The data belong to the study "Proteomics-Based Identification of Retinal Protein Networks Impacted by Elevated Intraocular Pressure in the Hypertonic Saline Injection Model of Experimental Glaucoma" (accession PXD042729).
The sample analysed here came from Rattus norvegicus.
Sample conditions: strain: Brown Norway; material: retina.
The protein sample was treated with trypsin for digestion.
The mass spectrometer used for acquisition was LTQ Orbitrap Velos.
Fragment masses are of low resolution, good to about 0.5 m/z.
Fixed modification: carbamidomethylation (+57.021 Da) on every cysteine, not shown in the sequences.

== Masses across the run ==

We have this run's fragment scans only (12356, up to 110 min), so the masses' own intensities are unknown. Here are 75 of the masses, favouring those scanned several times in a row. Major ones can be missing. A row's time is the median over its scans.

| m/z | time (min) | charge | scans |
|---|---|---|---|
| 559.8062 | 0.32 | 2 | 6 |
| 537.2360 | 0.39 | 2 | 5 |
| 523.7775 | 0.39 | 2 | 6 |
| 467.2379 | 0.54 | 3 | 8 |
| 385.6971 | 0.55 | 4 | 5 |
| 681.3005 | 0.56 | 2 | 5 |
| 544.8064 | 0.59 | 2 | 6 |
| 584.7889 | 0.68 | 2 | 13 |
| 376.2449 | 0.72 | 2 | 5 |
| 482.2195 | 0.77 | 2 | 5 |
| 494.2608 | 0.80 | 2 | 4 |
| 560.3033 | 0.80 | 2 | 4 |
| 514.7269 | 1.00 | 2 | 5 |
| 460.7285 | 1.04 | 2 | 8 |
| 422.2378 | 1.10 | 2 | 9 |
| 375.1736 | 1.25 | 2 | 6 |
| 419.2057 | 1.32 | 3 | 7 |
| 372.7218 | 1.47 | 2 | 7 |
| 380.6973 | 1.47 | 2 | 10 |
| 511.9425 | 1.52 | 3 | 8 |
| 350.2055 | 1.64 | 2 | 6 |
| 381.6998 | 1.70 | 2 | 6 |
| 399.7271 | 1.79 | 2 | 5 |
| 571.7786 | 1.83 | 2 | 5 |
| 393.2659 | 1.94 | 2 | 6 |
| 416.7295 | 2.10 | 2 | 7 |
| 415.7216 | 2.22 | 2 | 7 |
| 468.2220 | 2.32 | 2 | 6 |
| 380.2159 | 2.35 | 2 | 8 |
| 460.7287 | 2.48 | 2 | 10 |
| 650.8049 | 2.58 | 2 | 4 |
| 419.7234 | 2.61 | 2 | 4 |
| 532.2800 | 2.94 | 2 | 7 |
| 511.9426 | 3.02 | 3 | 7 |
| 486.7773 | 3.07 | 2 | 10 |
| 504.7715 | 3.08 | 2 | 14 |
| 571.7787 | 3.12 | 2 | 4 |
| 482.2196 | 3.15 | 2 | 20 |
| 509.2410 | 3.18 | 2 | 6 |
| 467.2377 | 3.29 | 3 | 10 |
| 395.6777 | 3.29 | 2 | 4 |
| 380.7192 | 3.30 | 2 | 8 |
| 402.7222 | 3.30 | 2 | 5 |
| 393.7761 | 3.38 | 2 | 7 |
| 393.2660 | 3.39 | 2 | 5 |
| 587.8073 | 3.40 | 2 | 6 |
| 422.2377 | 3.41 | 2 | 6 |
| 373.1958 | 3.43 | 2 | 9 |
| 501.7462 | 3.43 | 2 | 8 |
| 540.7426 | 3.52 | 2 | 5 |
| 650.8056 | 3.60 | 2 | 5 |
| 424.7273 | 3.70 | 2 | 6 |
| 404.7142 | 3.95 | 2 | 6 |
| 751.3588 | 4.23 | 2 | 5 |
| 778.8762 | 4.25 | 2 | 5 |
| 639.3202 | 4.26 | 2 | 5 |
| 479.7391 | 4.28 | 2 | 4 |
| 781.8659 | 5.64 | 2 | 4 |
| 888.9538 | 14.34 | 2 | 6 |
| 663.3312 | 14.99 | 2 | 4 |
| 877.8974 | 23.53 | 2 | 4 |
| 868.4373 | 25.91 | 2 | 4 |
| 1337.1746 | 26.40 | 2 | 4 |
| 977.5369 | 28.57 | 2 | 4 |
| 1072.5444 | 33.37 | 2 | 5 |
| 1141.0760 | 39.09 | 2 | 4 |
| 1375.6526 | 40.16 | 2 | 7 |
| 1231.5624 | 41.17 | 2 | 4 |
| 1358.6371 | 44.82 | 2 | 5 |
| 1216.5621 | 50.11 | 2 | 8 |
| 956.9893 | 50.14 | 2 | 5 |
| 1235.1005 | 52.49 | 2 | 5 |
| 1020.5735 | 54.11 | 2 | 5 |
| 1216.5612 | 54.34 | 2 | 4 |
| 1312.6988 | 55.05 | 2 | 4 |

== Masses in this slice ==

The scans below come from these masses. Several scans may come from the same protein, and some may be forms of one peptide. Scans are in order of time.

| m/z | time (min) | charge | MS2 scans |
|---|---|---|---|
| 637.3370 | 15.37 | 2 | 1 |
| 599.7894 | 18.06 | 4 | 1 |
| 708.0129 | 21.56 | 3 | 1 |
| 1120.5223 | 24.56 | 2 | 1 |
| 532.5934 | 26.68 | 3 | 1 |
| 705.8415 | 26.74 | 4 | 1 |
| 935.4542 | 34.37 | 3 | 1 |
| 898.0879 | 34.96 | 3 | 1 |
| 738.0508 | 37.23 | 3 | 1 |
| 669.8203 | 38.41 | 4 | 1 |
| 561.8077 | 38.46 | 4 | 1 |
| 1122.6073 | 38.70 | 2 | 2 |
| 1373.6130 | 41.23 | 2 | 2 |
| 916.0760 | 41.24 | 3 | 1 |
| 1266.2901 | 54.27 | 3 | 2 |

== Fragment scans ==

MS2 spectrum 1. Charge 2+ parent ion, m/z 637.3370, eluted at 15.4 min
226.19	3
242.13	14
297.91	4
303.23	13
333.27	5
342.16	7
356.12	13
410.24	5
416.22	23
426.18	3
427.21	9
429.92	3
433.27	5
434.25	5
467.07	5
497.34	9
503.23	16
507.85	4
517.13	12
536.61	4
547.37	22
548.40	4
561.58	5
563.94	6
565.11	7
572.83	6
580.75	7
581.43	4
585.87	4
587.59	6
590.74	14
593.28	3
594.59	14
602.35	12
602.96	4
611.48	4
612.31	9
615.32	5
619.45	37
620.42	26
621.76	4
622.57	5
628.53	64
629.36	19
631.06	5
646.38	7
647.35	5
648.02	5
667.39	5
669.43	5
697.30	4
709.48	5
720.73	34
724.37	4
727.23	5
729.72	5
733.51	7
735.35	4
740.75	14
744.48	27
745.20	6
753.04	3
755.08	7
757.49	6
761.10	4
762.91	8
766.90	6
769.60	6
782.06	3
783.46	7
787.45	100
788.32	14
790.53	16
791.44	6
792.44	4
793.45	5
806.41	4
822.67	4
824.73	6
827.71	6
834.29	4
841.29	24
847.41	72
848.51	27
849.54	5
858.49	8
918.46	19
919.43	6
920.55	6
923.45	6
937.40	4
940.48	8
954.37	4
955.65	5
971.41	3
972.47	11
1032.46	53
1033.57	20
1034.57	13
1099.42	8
Fragment matches: 242.13 = b2; 303.23 = y2; 356.12 = b3; 410.24 = b4-NH3; 416.22 = y3; 427.21 = b4; 547.37 = y4; 548.40 = y4 isotope; 628.53 = precursor-H2O²⁺; 646.38 = y5; 790.53 = y7; 791.44 = y7 isotope; 841.29 = b9-NH3; 847.41 = y8; 848.51 = y8 isotope; 858.49 = b9; 918.46 = y9; 919.43 = y9 isotope; 971.41 = b10; 1032.46 = y10; 1033.57 = y10 isotope; 1099.42 = b11
Peptide matches:
  IQNAGGSVMIQR	almost certain, 99%

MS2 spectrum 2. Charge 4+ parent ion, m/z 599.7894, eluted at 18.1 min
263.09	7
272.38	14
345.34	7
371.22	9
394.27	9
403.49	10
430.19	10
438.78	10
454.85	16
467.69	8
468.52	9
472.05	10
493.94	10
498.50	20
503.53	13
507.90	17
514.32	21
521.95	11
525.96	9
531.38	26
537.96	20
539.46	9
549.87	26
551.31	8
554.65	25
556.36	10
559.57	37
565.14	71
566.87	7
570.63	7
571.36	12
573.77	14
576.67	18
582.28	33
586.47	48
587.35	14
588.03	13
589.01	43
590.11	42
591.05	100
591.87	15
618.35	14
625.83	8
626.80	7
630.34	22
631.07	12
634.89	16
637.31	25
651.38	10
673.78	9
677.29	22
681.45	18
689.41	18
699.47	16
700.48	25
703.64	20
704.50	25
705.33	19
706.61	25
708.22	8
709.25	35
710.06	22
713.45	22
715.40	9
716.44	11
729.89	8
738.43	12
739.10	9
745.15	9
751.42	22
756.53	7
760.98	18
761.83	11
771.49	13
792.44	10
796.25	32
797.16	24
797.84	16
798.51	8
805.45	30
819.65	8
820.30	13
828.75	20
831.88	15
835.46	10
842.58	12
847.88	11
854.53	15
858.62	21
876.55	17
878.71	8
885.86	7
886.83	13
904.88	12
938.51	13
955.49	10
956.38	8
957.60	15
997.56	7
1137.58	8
Fragment matches: 371.22 = b3; 565.14 = b14³⁺ or b9²⁺; 571.36 = y5-H2O; 625.83 = y11-H2O²⁺; 630.34 = b10²⁺; 634.89 = y11²⁺; 703.64 = y12²⁺; 704.50 = y6; 709.25 = y18³⁺; 760.98 = b12²⁺; 796.25 = b13²⁺; 805.45 = y7; 876.55 = y8; 1137.58 = y10
Peptide matches:
  RDVKEIYSHMTCATDTQNVK	almost certain, 99%

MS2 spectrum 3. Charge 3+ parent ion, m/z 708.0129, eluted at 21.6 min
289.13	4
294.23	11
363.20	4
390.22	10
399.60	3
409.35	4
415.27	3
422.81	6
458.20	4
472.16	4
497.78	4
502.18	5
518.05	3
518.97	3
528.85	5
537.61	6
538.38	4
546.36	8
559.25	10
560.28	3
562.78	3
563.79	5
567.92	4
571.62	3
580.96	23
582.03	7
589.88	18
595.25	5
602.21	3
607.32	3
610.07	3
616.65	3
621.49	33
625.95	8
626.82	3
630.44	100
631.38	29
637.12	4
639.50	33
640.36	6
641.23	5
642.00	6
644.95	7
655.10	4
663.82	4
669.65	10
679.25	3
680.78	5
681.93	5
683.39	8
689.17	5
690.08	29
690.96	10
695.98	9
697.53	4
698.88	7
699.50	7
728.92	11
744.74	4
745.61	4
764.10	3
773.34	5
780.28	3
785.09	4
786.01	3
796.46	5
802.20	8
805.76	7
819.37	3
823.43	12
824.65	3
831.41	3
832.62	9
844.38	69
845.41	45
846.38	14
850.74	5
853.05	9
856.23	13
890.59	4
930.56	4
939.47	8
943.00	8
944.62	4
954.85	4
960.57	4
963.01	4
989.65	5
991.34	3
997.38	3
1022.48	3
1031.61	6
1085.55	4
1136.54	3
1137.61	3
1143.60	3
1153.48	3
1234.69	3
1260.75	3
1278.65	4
Fragment matches: no assignments
Peptide matches: none found

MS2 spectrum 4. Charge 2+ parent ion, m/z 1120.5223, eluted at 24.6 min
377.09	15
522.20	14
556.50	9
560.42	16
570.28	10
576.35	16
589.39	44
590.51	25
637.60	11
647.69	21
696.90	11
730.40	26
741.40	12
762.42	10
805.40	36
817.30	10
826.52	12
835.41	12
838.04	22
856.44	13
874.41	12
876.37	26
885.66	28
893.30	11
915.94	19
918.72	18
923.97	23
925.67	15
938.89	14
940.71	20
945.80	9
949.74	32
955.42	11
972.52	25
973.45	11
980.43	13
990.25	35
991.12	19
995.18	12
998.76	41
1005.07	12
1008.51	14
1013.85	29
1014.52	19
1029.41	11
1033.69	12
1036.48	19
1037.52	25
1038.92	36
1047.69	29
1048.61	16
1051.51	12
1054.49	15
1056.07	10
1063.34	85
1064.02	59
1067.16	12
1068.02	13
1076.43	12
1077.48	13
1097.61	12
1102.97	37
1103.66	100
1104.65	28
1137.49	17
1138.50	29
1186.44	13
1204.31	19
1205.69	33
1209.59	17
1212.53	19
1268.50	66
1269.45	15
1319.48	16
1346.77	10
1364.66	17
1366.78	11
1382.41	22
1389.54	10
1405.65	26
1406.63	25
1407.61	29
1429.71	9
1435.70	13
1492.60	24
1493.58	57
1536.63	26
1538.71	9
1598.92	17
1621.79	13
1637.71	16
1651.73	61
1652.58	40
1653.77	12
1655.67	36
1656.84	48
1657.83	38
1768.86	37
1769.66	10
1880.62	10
Against scan 2, the neutral mass is about 156.10 Da lighter. The peaks in common include that scan's y7, y8 and y10.
Fragment matches: 589.39 = y5; 730.40 = b6-H2O; 805.40 = y7; 835.41 = b7; 876.37 = y8; 949.74 = y16²⁺; 955.42 = b8-NH3; 972.52 = b8; 973.45 = b8 isotope; 1036.48 = y9; 1047.69 = b18²⁺; 1063.34 = y18²⁺; 1103.66 = b9; 1104.65 = b9 isotope; 1137.49 = y10; 1268.50 = y11; 1269.45 = y11 isotope; 1364.66 = b11; 1405.65 = y12; 1406.63 = y12 isotope; 1435.70 = b12; 1492.60 = y13; 1536.63 = b13; 1637.71 = y14-H2O; 1651.73 = b14; 1652.58 = b14 isotope; 1655.67 = y14; 1768.86 = y15
Peptide matches:
  DVKEIYSHMTCATDTQNVK	almost certain, 99%

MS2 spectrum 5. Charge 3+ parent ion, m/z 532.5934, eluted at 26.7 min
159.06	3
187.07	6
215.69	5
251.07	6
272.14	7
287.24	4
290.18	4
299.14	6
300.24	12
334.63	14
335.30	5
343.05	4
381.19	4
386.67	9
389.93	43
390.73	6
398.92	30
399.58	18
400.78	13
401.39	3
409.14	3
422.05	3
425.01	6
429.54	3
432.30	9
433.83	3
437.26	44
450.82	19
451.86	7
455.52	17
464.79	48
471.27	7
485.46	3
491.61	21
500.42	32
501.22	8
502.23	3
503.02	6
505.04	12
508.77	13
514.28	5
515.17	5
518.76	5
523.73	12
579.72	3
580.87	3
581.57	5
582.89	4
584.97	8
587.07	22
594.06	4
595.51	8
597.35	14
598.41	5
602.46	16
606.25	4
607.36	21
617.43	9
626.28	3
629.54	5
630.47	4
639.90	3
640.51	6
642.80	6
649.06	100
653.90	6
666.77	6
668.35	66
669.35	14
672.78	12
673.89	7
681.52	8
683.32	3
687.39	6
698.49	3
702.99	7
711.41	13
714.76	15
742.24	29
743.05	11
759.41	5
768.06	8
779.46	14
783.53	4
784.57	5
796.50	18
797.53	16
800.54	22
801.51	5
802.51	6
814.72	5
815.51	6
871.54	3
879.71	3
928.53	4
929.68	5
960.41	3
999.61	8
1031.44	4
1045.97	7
Fragment matches: 290.18 = y2; 300.24 = b2; 389.93 = y6-H2O²⁺; 398.92 = y6²⁺; 437.26 = y3; 455.52 = y7²⁺; 464.79 = b8²⁺; 500.42 = b9²⁺; 584.97 = y10²⁺; 597.35 = y4; 598.41 = y4 isotope; 602.46 = a5; 649.06 = y11²⁺; 653.90 = b11²⁺; 668.35 = y5; 669.35 = y5 isotope; 687.39 = b6; 711.41 = b12²⁺; 742.24 = y12²⁺; 796.50 = y6; 800.54 = b7; 801.51 = b7 isotope; 928.53 = b8; 999.61 = b9
Peptide matches:
  LWKDSGIQACFDR	almost certain, 99%

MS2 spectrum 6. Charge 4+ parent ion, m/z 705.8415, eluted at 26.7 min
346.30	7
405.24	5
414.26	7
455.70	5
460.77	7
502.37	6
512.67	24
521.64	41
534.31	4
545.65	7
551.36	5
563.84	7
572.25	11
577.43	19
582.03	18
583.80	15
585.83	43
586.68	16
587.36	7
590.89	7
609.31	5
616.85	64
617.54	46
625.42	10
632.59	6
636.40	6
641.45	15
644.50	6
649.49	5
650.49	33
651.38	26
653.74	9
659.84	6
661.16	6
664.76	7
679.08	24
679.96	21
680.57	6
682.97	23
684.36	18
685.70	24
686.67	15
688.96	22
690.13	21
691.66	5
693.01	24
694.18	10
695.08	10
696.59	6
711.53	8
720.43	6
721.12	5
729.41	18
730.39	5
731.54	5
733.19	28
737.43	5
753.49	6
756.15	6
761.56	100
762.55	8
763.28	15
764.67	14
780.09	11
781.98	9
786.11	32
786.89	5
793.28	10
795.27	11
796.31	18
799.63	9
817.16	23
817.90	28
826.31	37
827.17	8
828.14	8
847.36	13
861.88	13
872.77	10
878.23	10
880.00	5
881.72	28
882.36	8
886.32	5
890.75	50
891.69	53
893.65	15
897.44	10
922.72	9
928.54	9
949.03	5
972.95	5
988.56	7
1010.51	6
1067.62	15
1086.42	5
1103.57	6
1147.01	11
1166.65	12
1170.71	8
Fragment matches: 521.64 = b9²⁺; 585.83 = b10²⁺; 616.85 = y10²⁺; 641.45 = b5; 644.50 = y5; 650.49 = b11²⁺; 679.08 = b12²⁺; 729.41 = b13²⁺; 731.54 = y6; 733.19 = y12²⁺; 761.56 = y13²⁺; 786.11 = b14-H2O²⁺; 795.27 = b14²⁺; 826.31 = y14²⁺; 890.75 = y15²⁺; 928.54 = b8; 1170.71 = b10
Peptide matches:
  KLMHMADTIEEGTMPKEM[Oxidation]SDIIQR	almost certain, 98%

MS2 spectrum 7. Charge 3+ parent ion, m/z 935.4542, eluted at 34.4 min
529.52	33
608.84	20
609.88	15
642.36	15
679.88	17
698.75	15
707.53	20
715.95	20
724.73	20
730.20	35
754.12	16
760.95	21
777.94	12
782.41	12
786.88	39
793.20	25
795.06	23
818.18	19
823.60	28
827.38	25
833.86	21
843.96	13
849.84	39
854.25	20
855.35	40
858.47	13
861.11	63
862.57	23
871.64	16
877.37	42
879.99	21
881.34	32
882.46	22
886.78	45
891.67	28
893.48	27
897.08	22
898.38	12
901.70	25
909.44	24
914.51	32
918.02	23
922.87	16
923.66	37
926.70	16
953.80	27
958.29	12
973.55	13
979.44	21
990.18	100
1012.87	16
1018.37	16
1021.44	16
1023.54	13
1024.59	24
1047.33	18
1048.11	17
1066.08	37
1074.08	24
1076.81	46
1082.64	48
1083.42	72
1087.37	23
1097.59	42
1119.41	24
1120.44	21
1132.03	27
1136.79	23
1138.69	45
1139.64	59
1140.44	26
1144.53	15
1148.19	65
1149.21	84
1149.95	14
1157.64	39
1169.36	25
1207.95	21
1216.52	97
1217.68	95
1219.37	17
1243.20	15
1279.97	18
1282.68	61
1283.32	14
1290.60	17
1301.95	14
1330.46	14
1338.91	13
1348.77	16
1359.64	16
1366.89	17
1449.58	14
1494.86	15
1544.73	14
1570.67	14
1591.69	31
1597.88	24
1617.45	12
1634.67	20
Fragment matches: 529.52 = y4; 795.06 = b14²⁺; 818.18 = y14²⁺; 827.38 = b7; 855.35 = y22³⁺; 862.57 = y7; 1023.54 = b9-H2O; 1047.33 = y18²⁺; 1082.64 = y19²⁺; 1119.41 = y9; 1120.44 = y9 isotope; 1138.69 = b20²⁺; 1148.19 = y20²⁺; 1216.52 = y10 or y21²⁺; 1338.91 = y23²⁺; 1634.67 = y14
Peptide matches:
  KLMHMADTIEEGTMPKEMSDIIQR	almost certain, 99%

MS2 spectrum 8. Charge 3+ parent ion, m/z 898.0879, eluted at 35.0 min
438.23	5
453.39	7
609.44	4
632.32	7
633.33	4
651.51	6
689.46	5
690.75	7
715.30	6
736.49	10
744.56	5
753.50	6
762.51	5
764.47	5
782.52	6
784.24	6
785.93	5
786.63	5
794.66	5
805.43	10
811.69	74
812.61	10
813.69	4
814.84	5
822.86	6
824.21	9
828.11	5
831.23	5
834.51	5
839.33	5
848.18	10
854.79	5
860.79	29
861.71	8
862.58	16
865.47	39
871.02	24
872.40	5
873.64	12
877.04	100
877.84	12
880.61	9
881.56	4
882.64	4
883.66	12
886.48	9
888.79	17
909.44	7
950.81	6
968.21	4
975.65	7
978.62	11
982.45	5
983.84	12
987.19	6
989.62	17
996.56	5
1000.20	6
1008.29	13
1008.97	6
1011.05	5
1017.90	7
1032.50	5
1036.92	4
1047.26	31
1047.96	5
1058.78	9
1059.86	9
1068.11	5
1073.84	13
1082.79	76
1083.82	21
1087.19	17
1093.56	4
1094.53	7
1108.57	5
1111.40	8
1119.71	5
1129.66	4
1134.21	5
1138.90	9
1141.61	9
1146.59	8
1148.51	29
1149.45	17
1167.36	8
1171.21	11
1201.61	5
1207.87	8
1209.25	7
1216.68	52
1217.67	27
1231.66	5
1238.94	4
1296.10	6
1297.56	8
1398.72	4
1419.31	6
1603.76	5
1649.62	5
Relative to scan 7, this peptide measures about 112.10 Da lighter. The peaks in common include scan 7's y7, y9, y18²⁺ and y20²⁺. Moved by the same mass: scan 7's b7 to 715.30 (b6 here).
Fragment matches: 715.30 = b6; 753.50 = y13²⁺; 811.69 = y21³⁺; 860.79 = y22³⁺; 862.58 = y7; 873.64 = y15-H2O²⁺; 882.64 = y15²⁺; 989.62 = y17²⁺; 1047.26 = y18²⁺; 1082.79 = y19²⁺ or b19²⁺; 1119.71 = y9; 1138.90 = b20²⁺ or y20-H2O²⁺; 1148.51 = y20²⁺; 1216.68 = y10; 1217.67 = y10 isotope
Peptide matches:
  LM[Oxidation]HMADTIEEGTMPKEMSDIIQR	more likely than not, 70%
  LMHM[Oxidation]ADTIEEGTMPKEMSDIIQR	less likely, 25%

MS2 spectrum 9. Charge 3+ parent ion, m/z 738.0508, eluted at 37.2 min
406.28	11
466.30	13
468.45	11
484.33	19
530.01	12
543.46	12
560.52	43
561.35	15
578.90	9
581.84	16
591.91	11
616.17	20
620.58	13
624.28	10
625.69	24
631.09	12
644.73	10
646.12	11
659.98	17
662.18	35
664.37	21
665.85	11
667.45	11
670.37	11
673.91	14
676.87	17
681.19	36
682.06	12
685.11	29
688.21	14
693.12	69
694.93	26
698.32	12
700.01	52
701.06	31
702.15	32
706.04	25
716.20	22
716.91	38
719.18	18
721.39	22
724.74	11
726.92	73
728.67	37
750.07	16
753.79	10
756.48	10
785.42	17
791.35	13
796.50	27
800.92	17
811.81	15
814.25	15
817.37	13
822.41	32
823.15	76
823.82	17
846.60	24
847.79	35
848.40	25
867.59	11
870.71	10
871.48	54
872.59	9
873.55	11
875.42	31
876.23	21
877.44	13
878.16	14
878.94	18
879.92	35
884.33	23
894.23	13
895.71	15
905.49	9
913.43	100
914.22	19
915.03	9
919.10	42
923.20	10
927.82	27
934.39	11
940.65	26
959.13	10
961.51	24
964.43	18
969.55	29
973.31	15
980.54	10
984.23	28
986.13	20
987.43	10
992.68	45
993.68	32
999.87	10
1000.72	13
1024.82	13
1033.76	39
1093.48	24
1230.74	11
Fragment matches: 406.28 = y3; 560.52 = y9²⁺; 662.18 = y16³⁺; 681.19 = y11²⁺; 700.01 = y17³⁺; 750.07 = y12²⁺; 814.25 = y13²⁺; 847.79 = b14²⁺; 871.48 = y14²⁺; 964.43 = b8; 969.55 = b16²⁺; 992.68 = y16²⁺; 1033.76 = b17²⁺; 1093.48 = b9
Peptide matches:
  DLELDKHLESRVEEIMQK	almost certain, 99%

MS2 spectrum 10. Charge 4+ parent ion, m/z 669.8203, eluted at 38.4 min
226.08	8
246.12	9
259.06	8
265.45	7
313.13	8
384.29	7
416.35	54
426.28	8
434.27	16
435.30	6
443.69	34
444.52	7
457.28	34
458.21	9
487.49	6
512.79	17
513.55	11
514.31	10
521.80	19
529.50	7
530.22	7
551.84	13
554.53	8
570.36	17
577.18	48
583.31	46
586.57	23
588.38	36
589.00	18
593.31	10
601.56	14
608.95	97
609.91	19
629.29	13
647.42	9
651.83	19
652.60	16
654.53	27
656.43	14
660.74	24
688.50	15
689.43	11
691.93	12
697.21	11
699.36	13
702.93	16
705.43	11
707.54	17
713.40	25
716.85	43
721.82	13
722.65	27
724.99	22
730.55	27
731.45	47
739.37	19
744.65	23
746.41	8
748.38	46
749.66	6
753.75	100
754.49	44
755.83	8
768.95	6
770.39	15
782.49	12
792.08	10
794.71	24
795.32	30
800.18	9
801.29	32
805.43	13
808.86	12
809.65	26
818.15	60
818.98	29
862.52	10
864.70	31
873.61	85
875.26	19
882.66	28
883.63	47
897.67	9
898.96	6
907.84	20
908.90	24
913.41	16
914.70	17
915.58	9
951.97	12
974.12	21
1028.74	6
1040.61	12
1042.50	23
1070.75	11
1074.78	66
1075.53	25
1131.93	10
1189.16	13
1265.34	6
Compared with scan 7, the neutral mass is about 128.09 Da lighter. Recurring here: scan 7's y4, y7 and y14²⁺. Moved by the same mass, divided by the ion's charge: scan 7's b7 to 699.36 (b6 here), b20²⁺ to 1074.78 (b19²⁺ here).
Fragment matches: 265.45 = y4²⁺; 416.35 = y3; 457.28 = b8²⁺; 521.80 = b9²⁺; 529.50 = y4; 608.95 = y10²⁺; 699.36 = b6; 713.40 = y6-H2O; 716.85 = b19³⁺; 724.99 = y12²⁺; 731.45 = y6; 753.75 = y13²⁺; 754.49 = b20³⁺; 800.18 = b7; 818.15 = y14²⁺; 862.52 = y7; 882.66 = y15²⁺; 898.96 = b16-H2O²⁺; 907.84 = b16²⁺; 913.41 = b8; 1042.50 = b9; 1074.78 = b19²⁺
Peptide matches:
  LMHMADTIEEGTMPKEMSDIIQR	almost certain, 99%

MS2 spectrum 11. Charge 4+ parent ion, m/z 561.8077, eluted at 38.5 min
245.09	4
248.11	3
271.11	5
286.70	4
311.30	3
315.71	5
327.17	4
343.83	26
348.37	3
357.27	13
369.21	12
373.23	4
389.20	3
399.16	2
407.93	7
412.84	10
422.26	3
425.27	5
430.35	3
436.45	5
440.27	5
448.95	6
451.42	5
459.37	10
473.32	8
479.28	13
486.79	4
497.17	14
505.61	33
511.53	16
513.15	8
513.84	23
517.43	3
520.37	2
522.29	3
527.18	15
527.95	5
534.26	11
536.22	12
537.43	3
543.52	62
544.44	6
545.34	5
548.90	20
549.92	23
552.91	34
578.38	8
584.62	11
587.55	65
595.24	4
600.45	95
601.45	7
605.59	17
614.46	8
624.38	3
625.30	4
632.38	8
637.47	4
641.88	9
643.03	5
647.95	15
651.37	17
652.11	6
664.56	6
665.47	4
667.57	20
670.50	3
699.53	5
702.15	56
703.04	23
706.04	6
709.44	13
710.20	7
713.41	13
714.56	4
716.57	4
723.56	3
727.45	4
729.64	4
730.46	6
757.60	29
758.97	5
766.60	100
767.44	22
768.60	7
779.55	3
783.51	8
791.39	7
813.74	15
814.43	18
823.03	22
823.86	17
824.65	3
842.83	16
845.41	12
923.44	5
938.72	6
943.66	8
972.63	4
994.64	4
Fragment matches: 357.27 = b7²⁺; 430.35 = b4; 459.37 = a5; 511.53 = y12³⁺; 513.84 = y8²⁺; 536.22 = b10²⁺; 587.55 = y9²⁺; 600.45 = b6; 601.45 = b6 isotope; 651.37 = y10²⁺; 702.15 = y11²⁺; 713.41 = b7; 714.56 = b7 isotope; 766.60 = y12²⁺; 823.03 = y13²⁺; 943.66 = b9
Peptide matches:
  VKTTGIIETQFSFKDLNFR	almost certain, 99%

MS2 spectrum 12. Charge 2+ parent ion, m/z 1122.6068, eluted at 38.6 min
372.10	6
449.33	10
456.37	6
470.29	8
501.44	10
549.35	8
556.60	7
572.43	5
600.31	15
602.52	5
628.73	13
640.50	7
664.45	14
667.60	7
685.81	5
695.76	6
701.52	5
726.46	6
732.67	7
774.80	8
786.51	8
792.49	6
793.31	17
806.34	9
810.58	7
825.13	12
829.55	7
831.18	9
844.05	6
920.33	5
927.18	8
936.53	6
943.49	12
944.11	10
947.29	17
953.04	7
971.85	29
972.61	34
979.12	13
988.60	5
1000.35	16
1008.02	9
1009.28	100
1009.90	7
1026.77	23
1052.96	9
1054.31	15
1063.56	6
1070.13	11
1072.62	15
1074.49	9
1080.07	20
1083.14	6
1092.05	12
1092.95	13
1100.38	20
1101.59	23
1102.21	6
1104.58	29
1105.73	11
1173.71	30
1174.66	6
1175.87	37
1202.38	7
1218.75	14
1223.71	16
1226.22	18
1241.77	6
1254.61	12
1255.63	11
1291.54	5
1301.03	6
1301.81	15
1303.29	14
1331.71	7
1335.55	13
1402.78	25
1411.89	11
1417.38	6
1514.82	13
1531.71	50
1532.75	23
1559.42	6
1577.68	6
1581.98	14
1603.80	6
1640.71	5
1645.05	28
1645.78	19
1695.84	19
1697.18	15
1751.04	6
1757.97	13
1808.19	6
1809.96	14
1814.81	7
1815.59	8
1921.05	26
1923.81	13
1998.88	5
Fragment matches: 470.29 = b5-NH3; 549.35 = y4; 572.43 = a6; 600.31 = b6; 664.45 = y5; 792.49 = y6; 943.49 = b9; 1009.28 = y17²⁺; 1026.77 = y8; 1173.71 = y9; 1174.66 = y9 isotope; 1218.75 = b11; 1301.81 = y10; 1402.78 = y11; 1514.82 = y12-NH3; 1531.71 = y12; 1532.75 = y12 isotope; 1645.05 = y13; 1695.84 = b15; 1757.97 = y14
Peptide matches:
  VKTTGIIETQFSFKDLNFR	almost certain, 99%

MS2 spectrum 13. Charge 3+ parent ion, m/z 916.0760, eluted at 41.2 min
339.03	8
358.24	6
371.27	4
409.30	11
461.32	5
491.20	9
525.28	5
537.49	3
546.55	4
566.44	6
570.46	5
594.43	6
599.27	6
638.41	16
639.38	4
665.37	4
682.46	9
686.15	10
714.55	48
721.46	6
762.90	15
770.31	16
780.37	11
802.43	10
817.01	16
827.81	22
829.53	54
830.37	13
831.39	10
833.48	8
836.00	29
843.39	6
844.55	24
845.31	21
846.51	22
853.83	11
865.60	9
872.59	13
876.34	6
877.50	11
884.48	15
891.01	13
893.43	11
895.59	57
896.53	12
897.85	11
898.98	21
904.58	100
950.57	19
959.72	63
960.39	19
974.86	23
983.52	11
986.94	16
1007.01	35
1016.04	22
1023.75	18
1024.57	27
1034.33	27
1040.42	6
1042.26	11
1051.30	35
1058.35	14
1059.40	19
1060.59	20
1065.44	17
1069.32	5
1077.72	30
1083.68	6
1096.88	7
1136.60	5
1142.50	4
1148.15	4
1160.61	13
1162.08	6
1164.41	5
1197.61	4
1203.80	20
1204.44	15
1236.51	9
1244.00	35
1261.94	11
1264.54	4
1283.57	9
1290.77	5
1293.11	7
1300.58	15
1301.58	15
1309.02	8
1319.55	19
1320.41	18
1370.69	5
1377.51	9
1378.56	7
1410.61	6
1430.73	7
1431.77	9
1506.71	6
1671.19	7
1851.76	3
Fragment matches: 409.30 = b4; 537.49 = y4; 594.43 = y5; 665.37 = y6; 682.46 = b6; 686.15 = y12²⁺; 714.55 = y13²⁺; 780.37 = y7; 829.53 = b7; 830.37 = b7 isotope; 836.00 = b15-H2O²⁺; 853.83 = y15²⁺; 877.50 = y8-H2O; 895.59 = y8; 896.53 = y8 isotope; 950.57 = y17-H2O²⁺; 959.72 = y17²⁺; 1040.42 = y9-H2O; 1058.35 = y9; 1142.50 = y10-NH3; 1160.61 = y20-H2O²⁺; 1244.00 = b22²⁺; 1300.58 = b23²⁺; 1301.58 = b11-H2O; 1319.55 = b11; 1320.41 = b11 isotope; 1370.69 = y12; 1851.76 = b16
Peptide matches:
  AHLSICFPDYDGPNTYDDAGNYIK	almost certain, 99%

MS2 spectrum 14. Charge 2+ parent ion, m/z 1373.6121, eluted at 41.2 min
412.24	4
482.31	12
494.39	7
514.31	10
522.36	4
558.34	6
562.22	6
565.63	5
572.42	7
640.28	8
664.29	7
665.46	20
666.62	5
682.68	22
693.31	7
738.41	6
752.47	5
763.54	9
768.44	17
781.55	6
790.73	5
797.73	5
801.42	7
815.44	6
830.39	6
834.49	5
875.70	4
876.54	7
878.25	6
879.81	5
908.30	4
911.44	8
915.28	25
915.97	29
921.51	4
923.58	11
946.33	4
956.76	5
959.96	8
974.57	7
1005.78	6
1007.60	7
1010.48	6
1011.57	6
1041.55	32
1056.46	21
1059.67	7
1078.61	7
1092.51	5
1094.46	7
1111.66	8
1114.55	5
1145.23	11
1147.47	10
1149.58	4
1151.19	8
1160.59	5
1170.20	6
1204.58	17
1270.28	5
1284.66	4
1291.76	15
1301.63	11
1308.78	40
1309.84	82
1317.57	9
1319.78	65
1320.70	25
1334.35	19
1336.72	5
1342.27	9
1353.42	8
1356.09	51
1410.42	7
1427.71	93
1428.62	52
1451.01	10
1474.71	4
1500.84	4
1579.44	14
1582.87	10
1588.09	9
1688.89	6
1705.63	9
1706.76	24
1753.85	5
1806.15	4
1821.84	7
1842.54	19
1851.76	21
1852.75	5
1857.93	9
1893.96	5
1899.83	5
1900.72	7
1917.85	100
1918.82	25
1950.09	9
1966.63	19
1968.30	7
The same neutral mass as scan 13, at another charge and at about the same time. Shared peaks include scan 13's b11, b16 and y6.
Fragment matches: 494.39 = a5; 522.36 = b5; 664.29 = b6-H2O; 665.46 = y6; 666.62 = y6 isotope; 801.42 = a7; 1041.55 = b9; 1204.58 = b10; 1291.76 = a11 or b23-H2O²⁺; 1301.63 = b11-H2O; 1319.78 = b11; 1320.70 = b11 isotope; 1427.71 = y13; 1428.62 = y13 isotope; 1688.89 = b15; 1851.76 = b16; 1852.75 = b16 isotope; 1899.83 = y17-H2O; 1917.85 = y17; 1918.82 = y17 isotope
Peptide matches:
  AHLSICFPDYDGPNTYDDAGNYIK	highly likely, 90%

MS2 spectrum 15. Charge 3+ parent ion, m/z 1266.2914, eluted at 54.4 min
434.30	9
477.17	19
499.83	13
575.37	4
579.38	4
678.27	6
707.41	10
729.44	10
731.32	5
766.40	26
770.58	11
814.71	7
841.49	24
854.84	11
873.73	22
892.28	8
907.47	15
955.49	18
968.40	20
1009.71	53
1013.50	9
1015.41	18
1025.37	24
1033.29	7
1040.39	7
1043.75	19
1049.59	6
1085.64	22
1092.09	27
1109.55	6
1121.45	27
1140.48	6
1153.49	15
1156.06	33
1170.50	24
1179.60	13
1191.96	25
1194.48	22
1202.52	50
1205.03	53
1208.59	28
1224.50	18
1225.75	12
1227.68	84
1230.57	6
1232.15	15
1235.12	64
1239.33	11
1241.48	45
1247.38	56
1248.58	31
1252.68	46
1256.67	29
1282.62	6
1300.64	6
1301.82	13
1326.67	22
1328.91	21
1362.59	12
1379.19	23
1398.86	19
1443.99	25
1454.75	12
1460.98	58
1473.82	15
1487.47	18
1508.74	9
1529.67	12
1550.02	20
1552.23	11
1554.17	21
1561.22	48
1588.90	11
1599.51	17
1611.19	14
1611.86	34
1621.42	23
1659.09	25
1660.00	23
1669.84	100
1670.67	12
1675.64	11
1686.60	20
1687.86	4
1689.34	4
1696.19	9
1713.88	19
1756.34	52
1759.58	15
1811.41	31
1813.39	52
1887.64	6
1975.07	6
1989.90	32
Fragment matches: no assignments
Peptide matches: none found

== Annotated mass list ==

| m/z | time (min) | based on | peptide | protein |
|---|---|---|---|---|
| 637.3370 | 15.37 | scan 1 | IQNAGGSVMIQR | Ppm1b (or a close relative) |
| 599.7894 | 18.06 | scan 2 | RDVKEIYSHMTCATDTQNVK | Gnat1 |
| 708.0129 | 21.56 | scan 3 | not assigned | - |
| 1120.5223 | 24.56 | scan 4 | DVKEIYSHMTCATDTQNVK | Gnat1 |
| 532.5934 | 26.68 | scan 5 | LWKDSGIQACFDR | Gnat1 |
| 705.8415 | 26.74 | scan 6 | KLMHMADTIEEGTMPKEM[Oxidation]SDIIQR | Gnat1 |
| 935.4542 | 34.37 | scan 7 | KLMHMADTIEEGTMPKEMSDIIQR | Gnat1 |
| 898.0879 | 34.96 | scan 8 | LM[Oxidation]HMADTIEEGTMPKEMSDIIQR (site uncertain) | Gnat1 |
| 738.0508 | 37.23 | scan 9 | DLELDKHLESRVEEIMQK | Ppm1b |
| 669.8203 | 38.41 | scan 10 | LMHMADTIEEGTMPKEMSDIIQR | Gnat1 |
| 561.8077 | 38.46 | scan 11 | VKTTGIIETQFSFKDLNFR | Gnat1 |
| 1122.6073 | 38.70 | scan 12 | VKTTGIIETQFSFKDLNFR | Gnat1 |
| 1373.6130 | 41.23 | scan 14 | AHLSICFPDYDGPNTYDDAGNYIK | Gnat1 |
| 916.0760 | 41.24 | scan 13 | AHLSICFPDYDGPNTYDDAGNYIK | Gnat1 |
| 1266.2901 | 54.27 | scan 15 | not assigned | - |

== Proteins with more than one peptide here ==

- Scans 1 and 9: 2 peptides of Protein phosphatase 1B (Ppm1b, P35815). These scans cover residues 180-191 and 309-326 of its 390 residues. 1 of the peptides could also come from a close relative.
- Scans 2, 4, 5, 6, 7, 8, 10, 11, 12, 13 and 14: 7 peptides of G protein subunit alpha transducin 1 (Gnat1, D3ZSS5). These scans cover residues 102-138, 175-193, 277-300 and 310-329 of its 350 residues.